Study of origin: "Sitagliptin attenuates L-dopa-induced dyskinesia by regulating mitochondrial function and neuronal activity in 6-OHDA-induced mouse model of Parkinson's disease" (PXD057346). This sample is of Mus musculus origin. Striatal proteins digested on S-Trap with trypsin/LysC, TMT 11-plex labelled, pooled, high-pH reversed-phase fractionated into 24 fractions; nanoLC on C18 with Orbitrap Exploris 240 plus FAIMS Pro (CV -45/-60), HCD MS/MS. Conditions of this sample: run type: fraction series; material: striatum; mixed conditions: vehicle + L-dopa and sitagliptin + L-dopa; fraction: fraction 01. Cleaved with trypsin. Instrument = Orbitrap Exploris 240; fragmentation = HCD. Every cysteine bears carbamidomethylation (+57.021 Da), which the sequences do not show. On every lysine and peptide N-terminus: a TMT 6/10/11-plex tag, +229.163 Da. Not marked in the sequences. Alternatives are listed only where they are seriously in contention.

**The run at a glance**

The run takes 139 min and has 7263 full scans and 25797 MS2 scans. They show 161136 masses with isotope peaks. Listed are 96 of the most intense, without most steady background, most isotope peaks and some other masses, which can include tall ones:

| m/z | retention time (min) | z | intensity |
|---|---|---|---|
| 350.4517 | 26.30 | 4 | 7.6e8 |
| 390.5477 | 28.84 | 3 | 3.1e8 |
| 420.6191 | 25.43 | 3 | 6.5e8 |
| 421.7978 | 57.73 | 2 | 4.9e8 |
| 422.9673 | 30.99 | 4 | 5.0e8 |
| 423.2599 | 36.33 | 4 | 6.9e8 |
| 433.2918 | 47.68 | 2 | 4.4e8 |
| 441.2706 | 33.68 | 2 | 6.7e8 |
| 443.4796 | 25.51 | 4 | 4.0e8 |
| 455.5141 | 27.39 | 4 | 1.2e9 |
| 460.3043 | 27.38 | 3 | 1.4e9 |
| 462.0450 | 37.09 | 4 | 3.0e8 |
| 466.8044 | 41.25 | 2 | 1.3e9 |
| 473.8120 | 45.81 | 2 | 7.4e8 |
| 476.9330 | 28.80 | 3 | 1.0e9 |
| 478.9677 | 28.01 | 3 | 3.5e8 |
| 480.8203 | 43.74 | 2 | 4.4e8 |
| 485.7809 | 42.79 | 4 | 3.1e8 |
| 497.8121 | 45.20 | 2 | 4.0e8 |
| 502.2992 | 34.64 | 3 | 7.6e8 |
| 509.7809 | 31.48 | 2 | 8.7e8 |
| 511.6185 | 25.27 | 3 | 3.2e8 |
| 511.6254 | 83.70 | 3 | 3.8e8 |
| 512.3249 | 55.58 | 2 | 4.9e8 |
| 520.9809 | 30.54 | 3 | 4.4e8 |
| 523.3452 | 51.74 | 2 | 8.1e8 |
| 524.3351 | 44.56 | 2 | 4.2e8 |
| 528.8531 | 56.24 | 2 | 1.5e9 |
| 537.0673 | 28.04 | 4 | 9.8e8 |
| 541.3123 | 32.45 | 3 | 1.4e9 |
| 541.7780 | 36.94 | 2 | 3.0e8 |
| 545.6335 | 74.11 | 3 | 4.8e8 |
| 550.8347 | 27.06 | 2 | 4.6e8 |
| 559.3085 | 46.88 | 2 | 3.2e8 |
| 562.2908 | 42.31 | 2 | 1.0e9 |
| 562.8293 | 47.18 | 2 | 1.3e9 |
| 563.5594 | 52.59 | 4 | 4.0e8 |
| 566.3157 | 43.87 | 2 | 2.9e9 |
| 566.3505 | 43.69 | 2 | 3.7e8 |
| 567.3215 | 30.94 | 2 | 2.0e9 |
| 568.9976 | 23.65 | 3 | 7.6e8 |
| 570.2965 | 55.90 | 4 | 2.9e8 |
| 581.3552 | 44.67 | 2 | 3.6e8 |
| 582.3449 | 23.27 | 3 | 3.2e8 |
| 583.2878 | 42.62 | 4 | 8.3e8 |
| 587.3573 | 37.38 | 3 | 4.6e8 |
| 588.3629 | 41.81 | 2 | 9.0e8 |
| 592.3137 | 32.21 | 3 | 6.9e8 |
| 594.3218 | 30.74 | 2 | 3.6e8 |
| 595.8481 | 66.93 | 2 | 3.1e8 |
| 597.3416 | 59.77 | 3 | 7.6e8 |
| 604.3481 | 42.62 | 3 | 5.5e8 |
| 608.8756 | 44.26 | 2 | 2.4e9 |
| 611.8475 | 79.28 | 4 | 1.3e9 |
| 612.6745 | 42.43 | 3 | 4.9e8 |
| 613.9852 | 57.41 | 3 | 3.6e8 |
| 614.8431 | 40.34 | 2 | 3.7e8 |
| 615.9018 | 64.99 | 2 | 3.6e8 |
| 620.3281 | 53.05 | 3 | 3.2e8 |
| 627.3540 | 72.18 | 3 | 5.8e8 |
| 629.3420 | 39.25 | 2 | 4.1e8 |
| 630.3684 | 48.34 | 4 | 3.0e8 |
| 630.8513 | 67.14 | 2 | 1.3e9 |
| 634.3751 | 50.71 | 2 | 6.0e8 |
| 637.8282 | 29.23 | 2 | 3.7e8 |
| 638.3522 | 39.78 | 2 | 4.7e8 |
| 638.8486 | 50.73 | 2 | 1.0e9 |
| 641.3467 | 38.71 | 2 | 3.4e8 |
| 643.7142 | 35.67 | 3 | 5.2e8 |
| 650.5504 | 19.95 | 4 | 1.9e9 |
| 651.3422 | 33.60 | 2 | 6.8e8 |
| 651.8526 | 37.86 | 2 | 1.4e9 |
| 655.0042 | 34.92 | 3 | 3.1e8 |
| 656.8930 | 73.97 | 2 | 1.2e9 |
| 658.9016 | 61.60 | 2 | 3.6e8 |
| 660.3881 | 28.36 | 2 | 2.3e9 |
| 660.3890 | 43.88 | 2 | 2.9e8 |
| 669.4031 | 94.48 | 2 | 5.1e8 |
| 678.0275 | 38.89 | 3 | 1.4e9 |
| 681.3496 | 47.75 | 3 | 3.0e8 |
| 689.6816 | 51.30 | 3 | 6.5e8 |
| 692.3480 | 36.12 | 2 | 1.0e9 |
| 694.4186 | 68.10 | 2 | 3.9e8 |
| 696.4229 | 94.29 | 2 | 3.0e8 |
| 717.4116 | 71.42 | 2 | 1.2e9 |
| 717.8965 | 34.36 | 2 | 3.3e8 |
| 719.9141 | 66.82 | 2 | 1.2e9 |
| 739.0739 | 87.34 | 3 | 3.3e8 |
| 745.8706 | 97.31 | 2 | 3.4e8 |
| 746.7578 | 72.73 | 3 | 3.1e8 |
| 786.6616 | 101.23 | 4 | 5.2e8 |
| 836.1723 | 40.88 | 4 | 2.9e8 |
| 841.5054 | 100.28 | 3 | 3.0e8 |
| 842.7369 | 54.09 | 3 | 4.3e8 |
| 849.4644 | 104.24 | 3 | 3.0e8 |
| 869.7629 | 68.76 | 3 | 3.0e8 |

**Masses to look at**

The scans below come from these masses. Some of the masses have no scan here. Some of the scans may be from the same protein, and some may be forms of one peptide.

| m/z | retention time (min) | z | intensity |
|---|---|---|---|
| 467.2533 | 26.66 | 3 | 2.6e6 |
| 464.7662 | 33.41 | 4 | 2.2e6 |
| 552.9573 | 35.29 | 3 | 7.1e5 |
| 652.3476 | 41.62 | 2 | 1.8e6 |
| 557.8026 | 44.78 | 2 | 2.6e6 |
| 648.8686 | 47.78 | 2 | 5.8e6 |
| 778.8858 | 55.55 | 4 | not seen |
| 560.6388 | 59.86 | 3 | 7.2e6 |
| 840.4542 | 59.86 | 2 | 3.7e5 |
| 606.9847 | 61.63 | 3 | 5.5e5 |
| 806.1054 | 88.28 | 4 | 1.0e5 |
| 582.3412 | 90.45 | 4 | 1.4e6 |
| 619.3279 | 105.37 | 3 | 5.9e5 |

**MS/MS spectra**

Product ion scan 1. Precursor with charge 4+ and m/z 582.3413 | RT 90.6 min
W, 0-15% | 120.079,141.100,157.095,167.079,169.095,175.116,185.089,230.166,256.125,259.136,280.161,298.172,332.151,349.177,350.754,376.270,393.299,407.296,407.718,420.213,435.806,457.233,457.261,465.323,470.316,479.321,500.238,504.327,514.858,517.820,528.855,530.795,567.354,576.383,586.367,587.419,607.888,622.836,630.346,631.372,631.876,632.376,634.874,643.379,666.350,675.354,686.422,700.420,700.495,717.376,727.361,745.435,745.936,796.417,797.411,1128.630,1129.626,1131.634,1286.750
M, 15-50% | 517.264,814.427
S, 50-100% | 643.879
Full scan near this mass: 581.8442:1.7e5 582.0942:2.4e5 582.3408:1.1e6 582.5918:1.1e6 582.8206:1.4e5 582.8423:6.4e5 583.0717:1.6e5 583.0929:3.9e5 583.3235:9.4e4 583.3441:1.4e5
Annotation:
  175.116 y1 +R
  349.177 y3 +SS
  420.213 y4 +A
  517.264 y5 +P
  259.136 y5++
  630.346 y6 +L
  717.376 y7 +S
  814.427 y8 +P
  407.718 y8++
  587.419 b1 +K
  700.495 b2 +L
  350.754 b2++
  407.296 b3++ +I
  435.806 b4++ +G
  479.321 b5++ +S
  528.855 b6++ +V
  586.367 b7++ +D
  1286.750 b8 +D
  643.879 b8++
  700.420 b9++ +L
  332.151 y3-NH3
  500.238 y5-NH3
  796.417 y8-H2O
  470.316 b5-H2O++
  634.874 b8-H2O++
  141.100 int(PA-CO)
  157.095 int(PS-CO)
  167.079 int(PS-H2O)
  169.095 int(PA)
  185.089 int(PS)
  256.125 int(PAS)
  280.161 int(LPS-H2O)
  298.172 int(LPS)
  230.166 whole tag
Suggested sequence: KLIGSVDDLLPSLPASSR [confident]
Protein: Protein-tyrosine kinase 2-beta (Ptk2b, Q9QVP9)

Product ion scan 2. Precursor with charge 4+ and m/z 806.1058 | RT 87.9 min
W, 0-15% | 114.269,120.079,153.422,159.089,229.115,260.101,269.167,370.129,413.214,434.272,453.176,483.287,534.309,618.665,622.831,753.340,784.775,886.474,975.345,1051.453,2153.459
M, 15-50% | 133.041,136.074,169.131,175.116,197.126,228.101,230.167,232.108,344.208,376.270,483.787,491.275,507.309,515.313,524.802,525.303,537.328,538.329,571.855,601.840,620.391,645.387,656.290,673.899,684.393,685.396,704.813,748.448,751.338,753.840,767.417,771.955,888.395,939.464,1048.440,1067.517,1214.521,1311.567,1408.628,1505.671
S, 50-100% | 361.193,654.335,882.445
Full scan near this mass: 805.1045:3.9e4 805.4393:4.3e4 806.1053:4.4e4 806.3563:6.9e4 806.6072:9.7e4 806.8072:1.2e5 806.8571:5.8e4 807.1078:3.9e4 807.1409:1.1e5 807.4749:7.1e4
Annotation:
  175.116 y1 +R
  361.193 y2 +W
  751.338 y5 +FQD
  888.395 y6 +H
  1051.453 y7 +Y
  1214.521 y8 +Y
  1311.567 y9 +P
  656.290 y9++
  1408.628 y10 +P
  704.813 y10++
  1505.671 y11 +P
  753.340 y11++
  344.208 b1 +N
  491.275 b2 +F
  654.335 b3 +Y
  767.417 b4 +L
  882.445 b5 +D
  939.464 b6 +G
  1067.517 b7 +Q
  229.115 int(LD)
  232.108 int(CV-CO)
  260.101 int(CV)
  120.079 imm F
  133.041 imm C(cam)
  136.074 imm Y
  159.089 imm W
  230.167 whole tag
  753.840 y11++ 13C
Suggested sequence: NFYLDGQCVETCPPPYYHFQDWR [confident]
Protein: Insulin receptor (Insr, P15208)

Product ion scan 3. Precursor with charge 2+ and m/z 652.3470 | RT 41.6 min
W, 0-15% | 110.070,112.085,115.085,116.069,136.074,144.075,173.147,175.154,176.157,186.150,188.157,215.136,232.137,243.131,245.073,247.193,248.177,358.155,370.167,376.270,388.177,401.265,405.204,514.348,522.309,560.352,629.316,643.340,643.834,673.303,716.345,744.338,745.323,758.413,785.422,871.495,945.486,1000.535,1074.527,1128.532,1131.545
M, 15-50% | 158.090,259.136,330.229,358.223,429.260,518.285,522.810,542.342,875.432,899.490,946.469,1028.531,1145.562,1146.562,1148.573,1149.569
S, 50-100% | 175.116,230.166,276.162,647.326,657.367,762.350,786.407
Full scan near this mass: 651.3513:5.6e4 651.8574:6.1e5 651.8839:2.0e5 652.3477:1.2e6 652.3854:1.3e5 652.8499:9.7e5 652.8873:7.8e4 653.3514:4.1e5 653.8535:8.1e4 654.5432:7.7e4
Annotation:
  175.116 y1 +R
  276.162 y2 +T
  405.204 y3 +E
  518.285 y4 +L
  647.326 y5 +E
  762.350 y6 +D
  875.432 y7 +L
  429.260 b2 +AQ
  542.342 b3 +L
  657.367 b4 +D
  786.407 b5 +E
  899.490 b6 +L
  1028.531 b7 +E
  158.090 y1-NH3
  259.136 y2-NH3
  388.177 y3-NH3
  629.316 y5-H2O
  744.338 y6-H2O
  745.323 y6-NH3
  401.265 a2
  514.348 a3
  758.413 a5
  871.495 a6
  1000.535 a7
  643.340 precursor-H2O++
  643.834 precursor-NH3++
  215.136 int(EL-CO)
  243.131 int(EL)
  245.073 int(DE)
  358.155 int(LDE)
  112.085 imm R-NH3
  230.166 whole tag
Suggested sequence: AQLDELETR [tentative]; or ALQDELETR [doubtful]

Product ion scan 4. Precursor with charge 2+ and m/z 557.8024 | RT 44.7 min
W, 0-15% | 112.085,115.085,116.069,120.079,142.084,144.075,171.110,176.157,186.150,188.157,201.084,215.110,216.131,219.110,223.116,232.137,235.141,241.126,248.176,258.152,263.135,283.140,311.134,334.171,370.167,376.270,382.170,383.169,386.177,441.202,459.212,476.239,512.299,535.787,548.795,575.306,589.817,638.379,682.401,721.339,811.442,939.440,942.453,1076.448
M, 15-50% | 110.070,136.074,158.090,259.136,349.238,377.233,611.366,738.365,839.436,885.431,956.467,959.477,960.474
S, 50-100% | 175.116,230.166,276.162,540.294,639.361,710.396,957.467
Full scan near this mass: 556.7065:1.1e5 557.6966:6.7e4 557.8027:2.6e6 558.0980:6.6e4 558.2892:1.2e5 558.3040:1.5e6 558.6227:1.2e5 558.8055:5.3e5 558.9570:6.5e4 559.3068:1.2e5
Annotation:
  175.116 y1 +R
  276.162 y2 +T
  476.239 y4 +AE
  575.306 y5 +V
  738.365 y6 +Y
  377.233 b1 +F
  540.294 b2 +Y
  639.361 b3 +V
  710.396 b4 +A
  839.436 b5 +E
  158.090 y1-NH3
  258.152 y2-H2O
  259.136 y2-NH3
  459.212 y4-NH3
  721.339 y6-NH3
  349.238 a1
  512.299 a2
  611.366 a3
  682.401 a4
  811.442 a5
  548.795 precursor-H2O++
  171.110 int(VA)
  201.084 int(AE)
  235.141 int(YV-CO)
  263.135 int(YV)
  334.171 int(YVA)
  112.085 imm R-NH3
  120.079 imm F
  136.074 imm Y
  230.166 whole tag
Suggested sequence: FYVAETR [confident]
Protein: Diacylglycerol kinase theta (Dgkq, Q6P5E8)

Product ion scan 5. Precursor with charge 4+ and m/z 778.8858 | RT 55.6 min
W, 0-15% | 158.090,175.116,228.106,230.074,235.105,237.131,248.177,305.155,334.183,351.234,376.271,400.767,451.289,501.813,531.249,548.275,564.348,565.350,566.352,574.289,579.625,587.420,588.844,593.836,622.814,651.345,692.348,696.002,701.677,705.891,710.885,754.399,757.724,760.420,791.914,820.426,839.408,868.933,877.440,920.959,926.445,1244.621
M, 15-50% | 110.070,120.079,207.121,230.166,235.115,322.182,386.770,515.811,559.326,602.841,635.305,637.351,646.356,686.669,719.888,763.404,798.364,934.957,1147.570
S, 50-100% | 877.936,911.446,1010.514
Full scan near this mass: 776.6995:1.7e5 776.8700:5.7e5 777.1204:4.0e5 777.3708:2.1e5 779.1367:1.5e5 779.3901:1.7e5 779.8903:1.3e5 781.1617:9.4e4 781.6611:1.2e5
Annotation:
  175.116 y1 +R
  322.182 y2 +F
  548.275 y4 +PE
  635.305 y5 +S
  798.364 y6 +Y
  911.446 y7 +L
  1010.514 y8 +V
  1147.570 y9 +H
  574.289 y9++
  1244.621 y10 +P
  622.814 y10++
  587.420 b1 +K
  351.234 b2++ +N
  400.767 b3++ +V
  451.289 b4++ +T
  515.811 b5++ +E
  559.326 b6++ +S
  602.841 b7++ +S
  646.356 b8++ +S
  719.888 b9++ +F
  763.404 b10++ +S
  791.914 b11++ +G
  820.426 b12++ +G
  877.936 b13++ +D
  934.957 b14++ +N
  701.677 b16+++ +PH
  158.090 y1-NH3
  305.155 y2-NH3
  531.249 y4-NH3
  593.836 b7-H2O++
  637.351 b8-H2O++
  710.885 b9-H2O++
  754.399 b10-H2O++
  868.933 b13-H2O++
  926.445 b14-NH3++
  207.121 int(PH-CO)
  230.074 int(DN)
  235.105 int(SF)
  235.115 int(PH)
  237.131 int(HV)
  334.183 int(PHV)
  110.070 imm H
  120.079 imm F
  230.166 whole tag
Suggested sequence: KNVTESSSFSGGDNPHVLYSPEFR [confident]
Protein: Myelin-associated glycoprotein (Mag, P20917)

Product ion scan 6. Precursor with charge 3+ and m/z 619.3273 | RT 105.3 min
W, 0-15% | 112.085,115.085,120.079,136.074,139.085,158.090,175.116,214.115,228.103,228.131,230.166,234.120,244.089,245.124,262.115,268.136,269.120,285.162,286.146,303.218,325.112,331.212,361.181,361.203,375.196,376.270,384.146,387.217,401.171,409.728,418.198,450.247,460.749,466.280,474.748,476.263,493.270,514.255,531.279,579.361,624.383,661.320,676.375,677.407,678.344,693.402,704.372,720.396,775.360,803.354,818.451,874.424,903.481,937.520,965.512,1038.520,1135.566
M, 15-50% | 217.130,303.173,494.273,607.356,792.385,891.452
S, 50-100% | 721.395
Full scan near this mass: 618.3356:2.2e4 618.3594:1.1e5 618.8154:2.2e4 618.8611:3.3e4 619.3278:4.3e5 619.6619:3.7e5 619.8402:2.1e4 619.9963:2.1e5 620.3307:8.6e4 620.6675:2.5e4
Annotation:
  175.116 y1 +R
  303.173 y2 +Q
  418.198 y3 +D
  531.279 y4 +L
  678.344 y5 +F
  792.385 y6 +N
  891.452 y7 +V
  1038.520 y8 +F
  1135.566 y9 +P
  331.212 b1 +T
  494.273 b2 +Y
  607.356 b3 +I
  721.395 b4 +N
  818.451 b5 +P
  965.512 b6 +F
  158.090 y1-NH3
  285.162 y2-H2O
  286.146 y2-NH3
  401.171 y3-NH3
  514.255 y4-NH3
  661.320 y5-NH3
  775.360 y6-NH3
  874.424 y7-NH3
  476.263 b2-H2O
  704.372 b4-NH3
  303.218 a1
  466.280 a2
  579.361 a3
  693.402 a4
  937.520 a6
  214.115 int(VN)
  217.130 int(PF-CO)
  228.131 int(IN)
  234.120 int(NF-CO)
  244.089 int(DQ)
  245.124 int(PF)
  262.115 int(NF)
  361.181 int(FVN)
  375.196 int(NFL)
  112.085 imm R-NH3
  120.079 imm F
  136.074 imm Y
  230.166 whole tag
Suggested sequence: TYINPFVNFLDQR [confident]
Protein: Protein transport protein Sec24A (Sec24a, Q3U2P1)

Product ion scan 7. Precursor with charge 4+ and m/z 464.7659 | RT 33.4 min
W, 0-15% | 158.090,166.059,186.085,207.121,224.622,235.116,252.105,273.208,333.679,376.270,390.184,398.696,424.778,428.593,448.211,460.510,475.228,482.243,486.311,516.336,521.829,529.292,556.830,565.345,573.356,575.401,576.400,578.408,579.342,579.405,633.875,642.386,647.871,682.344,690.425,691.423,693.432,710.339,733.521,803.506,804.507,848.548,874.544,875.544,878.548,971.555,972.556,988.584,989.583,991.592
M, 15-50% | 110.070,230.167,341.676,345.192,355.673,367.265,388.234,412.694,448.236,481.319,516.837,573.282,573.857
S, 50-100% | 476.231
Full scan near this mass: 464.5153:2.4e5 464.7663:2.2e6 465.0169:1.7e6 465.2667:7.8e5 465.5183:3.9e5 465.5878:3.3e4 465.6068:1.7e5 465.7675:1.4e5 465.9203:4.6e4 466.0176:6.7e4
Annotation:
  376.270 y1 +K
  733.521 y2 +K
  367.265 y2++
  848.548 y3 +D
  424.778 y3++
  481.319 y4++ +L
  516.837 y5++ +A
  573.857 y6++ +N
  642.386 y7++ +H
  428.593 y7+++
  345.192 b1 +D
  476.231 b2 +M
  573.282 b3 +P
  710.339 b4 +H
  355.673 b4++
  412.694 b5++ +N
  448.211 b6++ +A
  565.345 y6-NH3++
  633.875 y7-NH3++
  448.236 a2
  682.344 a4
  460.510 precursor-NH3++++
  158.090 int(NA-CO)
  186.085 int(NA)
  207.121 int(PH-CO)
  235.116 int(PH)
  252.105 int(HN)
  110.070 imm H
  230.167 whole tag
Suggested sequence: DMPHNALDKK [confident]
Protein: Protein-tyrosine kinase 2-beta (Ptk2b, Q9QVP9)

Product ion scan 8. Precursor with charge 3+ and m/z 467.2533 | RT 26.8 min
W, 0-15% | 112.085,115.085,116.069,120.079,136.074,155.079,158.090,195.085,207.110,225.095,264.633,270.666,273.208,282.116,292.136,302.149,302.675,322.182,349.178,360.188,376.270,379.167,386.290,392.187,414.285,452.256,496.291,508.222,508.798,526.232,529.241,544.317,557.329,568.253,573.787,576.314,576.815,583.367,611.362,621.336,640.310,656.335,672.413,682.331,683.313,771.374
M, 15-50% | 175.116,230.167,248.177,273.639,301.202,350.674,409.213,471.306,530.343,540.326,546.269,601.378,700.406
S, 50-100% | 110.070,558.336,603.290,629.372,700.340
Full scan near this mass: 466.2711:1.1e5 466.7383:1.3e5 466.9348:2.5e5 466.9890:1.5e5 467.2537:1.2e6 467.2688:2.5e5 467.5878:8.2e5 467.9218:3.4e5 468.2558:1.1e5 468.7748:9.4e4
Annotation:
  175.116 y1 +R
  322.182 y2 +F
  409.213 y3 +S
  546.269 y4 +H
  273.639 y4++
  603.290 y5 +G
  302.149 y5++
  700.340 y6 +P
  350.674 y6++
  771.374 y7 +A
  301.202 b1 +A
  414.285 b2 +I
  471.306 b3 +G
  558.336 b4 +S
  629.372 b5 +A
  700.406 b6 +A
  158.090 y1-NH3
  392.187 y3-NH3
  529.241 y4-NH3
  264.633 y4-H2O++
  682.331 y6-H2O
  683.313 y6-NH3
  540.326 b4-H2O
  611.362 b5-H2O
  273.208 a1
  386.290 a2
  530.343 a4
  601.378 a5
  672.413 a6
  155.079 int(PG)
  195.085 int(GH)
  225.095 int(HS)
  282.116 int(GHS)
  292.136 int(PGH)
  379.167 int(PGHS)
  526.232 int(PGHSF)
  110.070 imm H
  112.085 imm R-NH3
  120.079 imm F
  230.167 whole tag
Suggested sequence: AIGSAAPGHSFR [confident]
Protein: Diacylglycerol kinase theta (Dgkq, Q6P5E8)

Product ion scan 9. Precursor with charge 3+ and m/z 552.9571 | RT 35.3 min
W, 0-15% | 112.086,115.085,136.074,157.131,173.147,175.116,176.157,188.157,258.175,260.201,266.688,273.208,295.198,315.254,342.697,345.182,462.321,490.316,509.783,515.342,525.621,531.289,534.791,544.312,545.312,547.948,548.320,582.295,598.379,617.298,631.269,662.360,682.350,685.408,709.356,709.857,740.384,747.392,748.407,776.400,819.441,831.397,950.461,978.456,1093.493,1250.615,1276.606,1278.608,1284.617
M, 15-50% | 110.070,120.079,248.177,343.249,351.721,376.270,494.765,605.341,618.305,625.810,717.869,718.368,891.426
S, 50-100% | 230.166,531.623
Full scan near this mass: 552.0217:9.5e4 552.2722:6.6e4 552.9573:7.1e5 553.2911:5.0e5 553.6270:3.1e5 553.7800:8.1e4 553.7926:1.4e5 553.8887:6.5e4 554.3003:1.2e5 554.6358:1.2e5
Annotation:
  376.270 y1 +K
  266.688 y2++ +R
  343.249 b1 +I
  490.316 b2 +F
  605.341 b3 +D
  662.360 b4 +G
  776.400 b5 +N
  891.426 b6 +D
  978.456 b7 +S
  515.342 y2-NH3
  258.175 y2-NH3++
  1250.615 y9-CH4SO
  315.254 a1
  462.321 a2
  748.407 a5
  950.461 a7
  531.623 precursor-CH4SO+++
  112.086 imm R-NH3
  120.079 imm F
  230.166 whole tag
Suggested sequence: IFDGNDSM[Oxidation]RK [confident]
Protein: Diacylglycerol kinase theta (Dgkq, Q6P5E8)

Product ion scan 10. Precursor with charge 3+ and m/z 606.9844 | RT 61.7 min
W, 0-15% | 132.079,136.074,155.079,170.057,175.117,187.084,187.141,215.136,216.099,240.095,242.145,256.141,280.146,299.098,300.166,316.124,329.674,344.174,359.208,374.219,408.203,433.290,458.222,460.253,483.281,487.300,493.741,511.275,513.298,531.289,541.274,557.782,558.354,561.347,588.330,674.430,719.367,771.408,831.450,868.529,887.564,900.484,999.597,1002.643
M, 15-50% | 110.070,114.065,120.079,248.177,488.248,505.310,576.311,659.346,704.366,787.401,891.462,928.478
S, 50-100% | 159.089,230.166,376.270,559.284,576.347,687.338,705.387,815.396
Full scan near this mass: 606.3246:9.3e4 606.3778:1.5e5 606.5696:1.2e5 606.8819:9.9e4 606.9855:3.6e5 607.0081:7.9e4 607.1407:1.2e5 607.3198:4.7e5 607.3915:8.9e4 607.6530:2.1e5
Annotation:
  376.270 y1 +K
  505.310 y2 +E
  576.347 y3 +A
  705.387 y4 +E
  891.462 y5 +W
  359.208 b1 +E
  488.248 b2 +E
  559.284 b3 +A
  687.338 b4 +Q
  815.396 b5 +Q
  928.478 b6 +L
  487.300 y2-H2O
  541.274 b3-H2O
  460.253 a2
  531.289 a3
  659.346 a4
  787.401 a5
  900.484 a6
  242.145 int(QL)
  300.166 int(LW)
  316.124 int(WE)
  159.089 imm W
  230.166 whole tag
Suggested sequence: EEAQQLWEAEK [confident]
Protein: Protein-tyrosine kinase 2-beta (Ptk2b, Q9QVP9)

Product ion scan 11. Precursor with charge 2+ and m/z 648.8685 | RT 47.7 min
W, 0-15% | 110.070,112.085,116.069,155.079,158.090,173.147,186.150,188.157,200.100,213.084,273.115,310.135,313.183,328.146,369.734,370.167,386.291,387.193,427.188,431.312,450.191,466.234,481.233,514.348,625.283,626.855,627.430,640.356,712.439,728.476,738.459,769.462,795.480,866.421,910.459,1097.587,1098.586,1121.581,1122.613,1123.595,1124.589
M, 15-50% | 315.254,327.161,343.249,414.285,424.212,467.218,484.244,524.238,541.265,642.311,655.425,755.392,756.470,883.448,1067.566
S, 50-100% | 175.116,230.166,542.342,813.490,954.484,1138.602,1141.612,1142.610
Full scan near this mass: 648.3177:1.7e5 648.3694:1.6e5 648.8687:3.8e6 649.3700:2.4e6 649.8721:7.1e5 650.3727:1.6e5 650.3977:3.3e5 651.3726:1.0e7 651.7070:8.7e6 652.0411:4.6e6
Annotation:
  175.116 y1 +R
  387.193 y3 +PD
  484.244 y4 +P
  541.265 y5 +G
  642.311 y6 +T
  755.392 y7 +I
  883.448 y8 +Q
  954.484 y9 +A
  343.249 b1 +I
  414.285 b2 +A
  542.342 b3 +Q
  655.425 b4 +I
  756.470 b5 +T
  813.490 b6 +G
  1122.613 b9 +PPD
  158.090 y1-NH3
  273.115 y2-NH3
  370.167 y3-NH3
  466.234 y4-H2O
  467.218 y4-NH3
  524.238 y5-NH3
  625.283 y6-NH3
  866.421 y8-NH3
  738.459 b5-H2O
  795.480 b6-H2O
  315.254 a1
  386.291 a2
  514.348 a3
  627.430 a4
  728.476 a5
  640.356 precursor-NH3++
  155.079 int(GP)
  200.100 int(AQ)
  213.084 int(PD)
  310.135 int(PPD)
  313.183 int(AQI)
  112.085 imm R-NH3
  230.166 whole tag
Suggested sequence: IAQITGPPDR [confident]
Protein: Far upstream element-binding protein 1 (Fubp1, Q91WJ8)

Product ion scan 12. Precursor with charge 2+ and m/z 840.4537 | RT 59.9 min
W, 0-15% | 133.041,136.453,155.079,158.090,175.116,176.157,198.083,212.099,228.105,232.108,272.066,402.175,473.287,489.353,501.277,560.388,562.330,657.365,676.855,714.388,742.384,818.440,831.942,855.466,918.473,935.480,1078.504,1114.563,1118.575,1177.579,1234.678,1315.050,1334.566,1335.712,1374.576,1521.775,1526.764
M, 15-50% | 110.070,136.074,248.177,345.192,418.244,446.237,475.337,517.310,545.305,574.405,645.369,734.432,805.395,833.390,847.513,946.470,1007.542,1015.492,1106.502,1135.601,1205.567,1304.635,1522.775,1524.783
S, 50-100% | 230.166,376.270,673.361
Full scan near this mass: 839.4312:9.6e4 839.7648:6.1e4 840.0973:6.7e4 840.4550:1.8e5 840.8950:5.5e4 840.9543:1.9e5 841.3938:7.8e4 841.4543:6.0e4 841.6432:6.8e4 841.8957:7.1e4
Annotation:
  376.270 y1 +K
  475.337 y2 +V
  574.405 y3 +V
  734.432 y4 +C
  847.513 y5 +L
  1007.542 y6 +C
  1135.601 y7 +Q
  1335.712 y9 +TV
  345.192 b1 +D
  446.237 b2 +T
  545.305 b3 +V
  673.361 b4 +Q
  833.390 b5 +C
  946.470 b6 +L
  1106.502 b7 +C
  1205.567 b8 +V
  1304.635 b9 +V
  1118.575 y7-NH3
  418.244 a2
  517.310 a3
  645.369 a4
  805.395 a5
  918.473 a6
  1078.504 a7
  1177.579 a8
  831.942 precursor-NH3++
  402.175 int(QCL)
  133.041 imm C(cam)
  230.166 whole tag
Suggested sequence: DTVQCLCVVK [confident]
Protein: Myelin-associated glycoprotein (Mag, P20917)

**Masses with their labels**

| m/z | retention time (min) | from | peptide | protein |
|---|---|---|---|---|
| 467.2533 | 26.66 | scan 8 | AIGSAAPGHSFR | Dgkq |
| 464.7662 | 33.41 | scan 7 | DMPHNALDKK | Ptk2b |
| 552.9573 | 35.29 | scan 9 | IFDGNDSM[Oxidation]RK | Dgkq |
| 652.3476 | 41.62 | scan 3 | AQLDELETR (only a guess) | - |
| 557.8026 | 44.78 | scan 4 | FYVAETR | Dgkq |
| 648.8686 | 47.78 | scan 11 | IAQITGPPDR | Fubp1 |
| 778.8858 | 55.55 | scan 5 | KNVTESSSFSGGDNPHVLYSPEFR | Mag |
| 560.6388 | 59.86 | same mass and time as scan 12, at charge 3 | DTVQCLCVVK | Mag |
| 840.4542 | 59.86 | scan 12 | DTVQCLCVVK | Mag |
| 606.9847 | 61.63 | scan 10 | EEAQQLWEAEK | Ptk2b |
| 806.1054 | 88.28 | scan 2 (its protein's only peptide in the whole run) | NFYLDGQCVETCPPPYYHFQDWR | Insr (rests on one peptide) |
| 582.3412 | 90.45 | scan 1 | KLIGSVDDLLPSLPASSR | Ptk2b |
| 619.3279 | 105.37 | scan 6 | TYINPFVNFLDQR | Sec24a |

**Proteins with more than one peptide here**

- Scans 1, 7 and 10: 3 peptides of Protein-tyrosine kinase 2-beta (Ptk2b, Q9QVP9). These scans cover residues 189-198, 791-801 and 919-936 of its 1009 residues.
- Scans 4, 8 and 9: 3 peptides of Diacylglycerol kinase theta (Dgkq, Q6P5E8). These scans cover residues 47-58, 298-307 and 479-485 of its 934 residues.
- Scans 5 and 12: 2 peptides of Myelin-associated glycoprotein (Mag, P20917). These scans cover residues 426-435 and 540-563 of its 627 residues.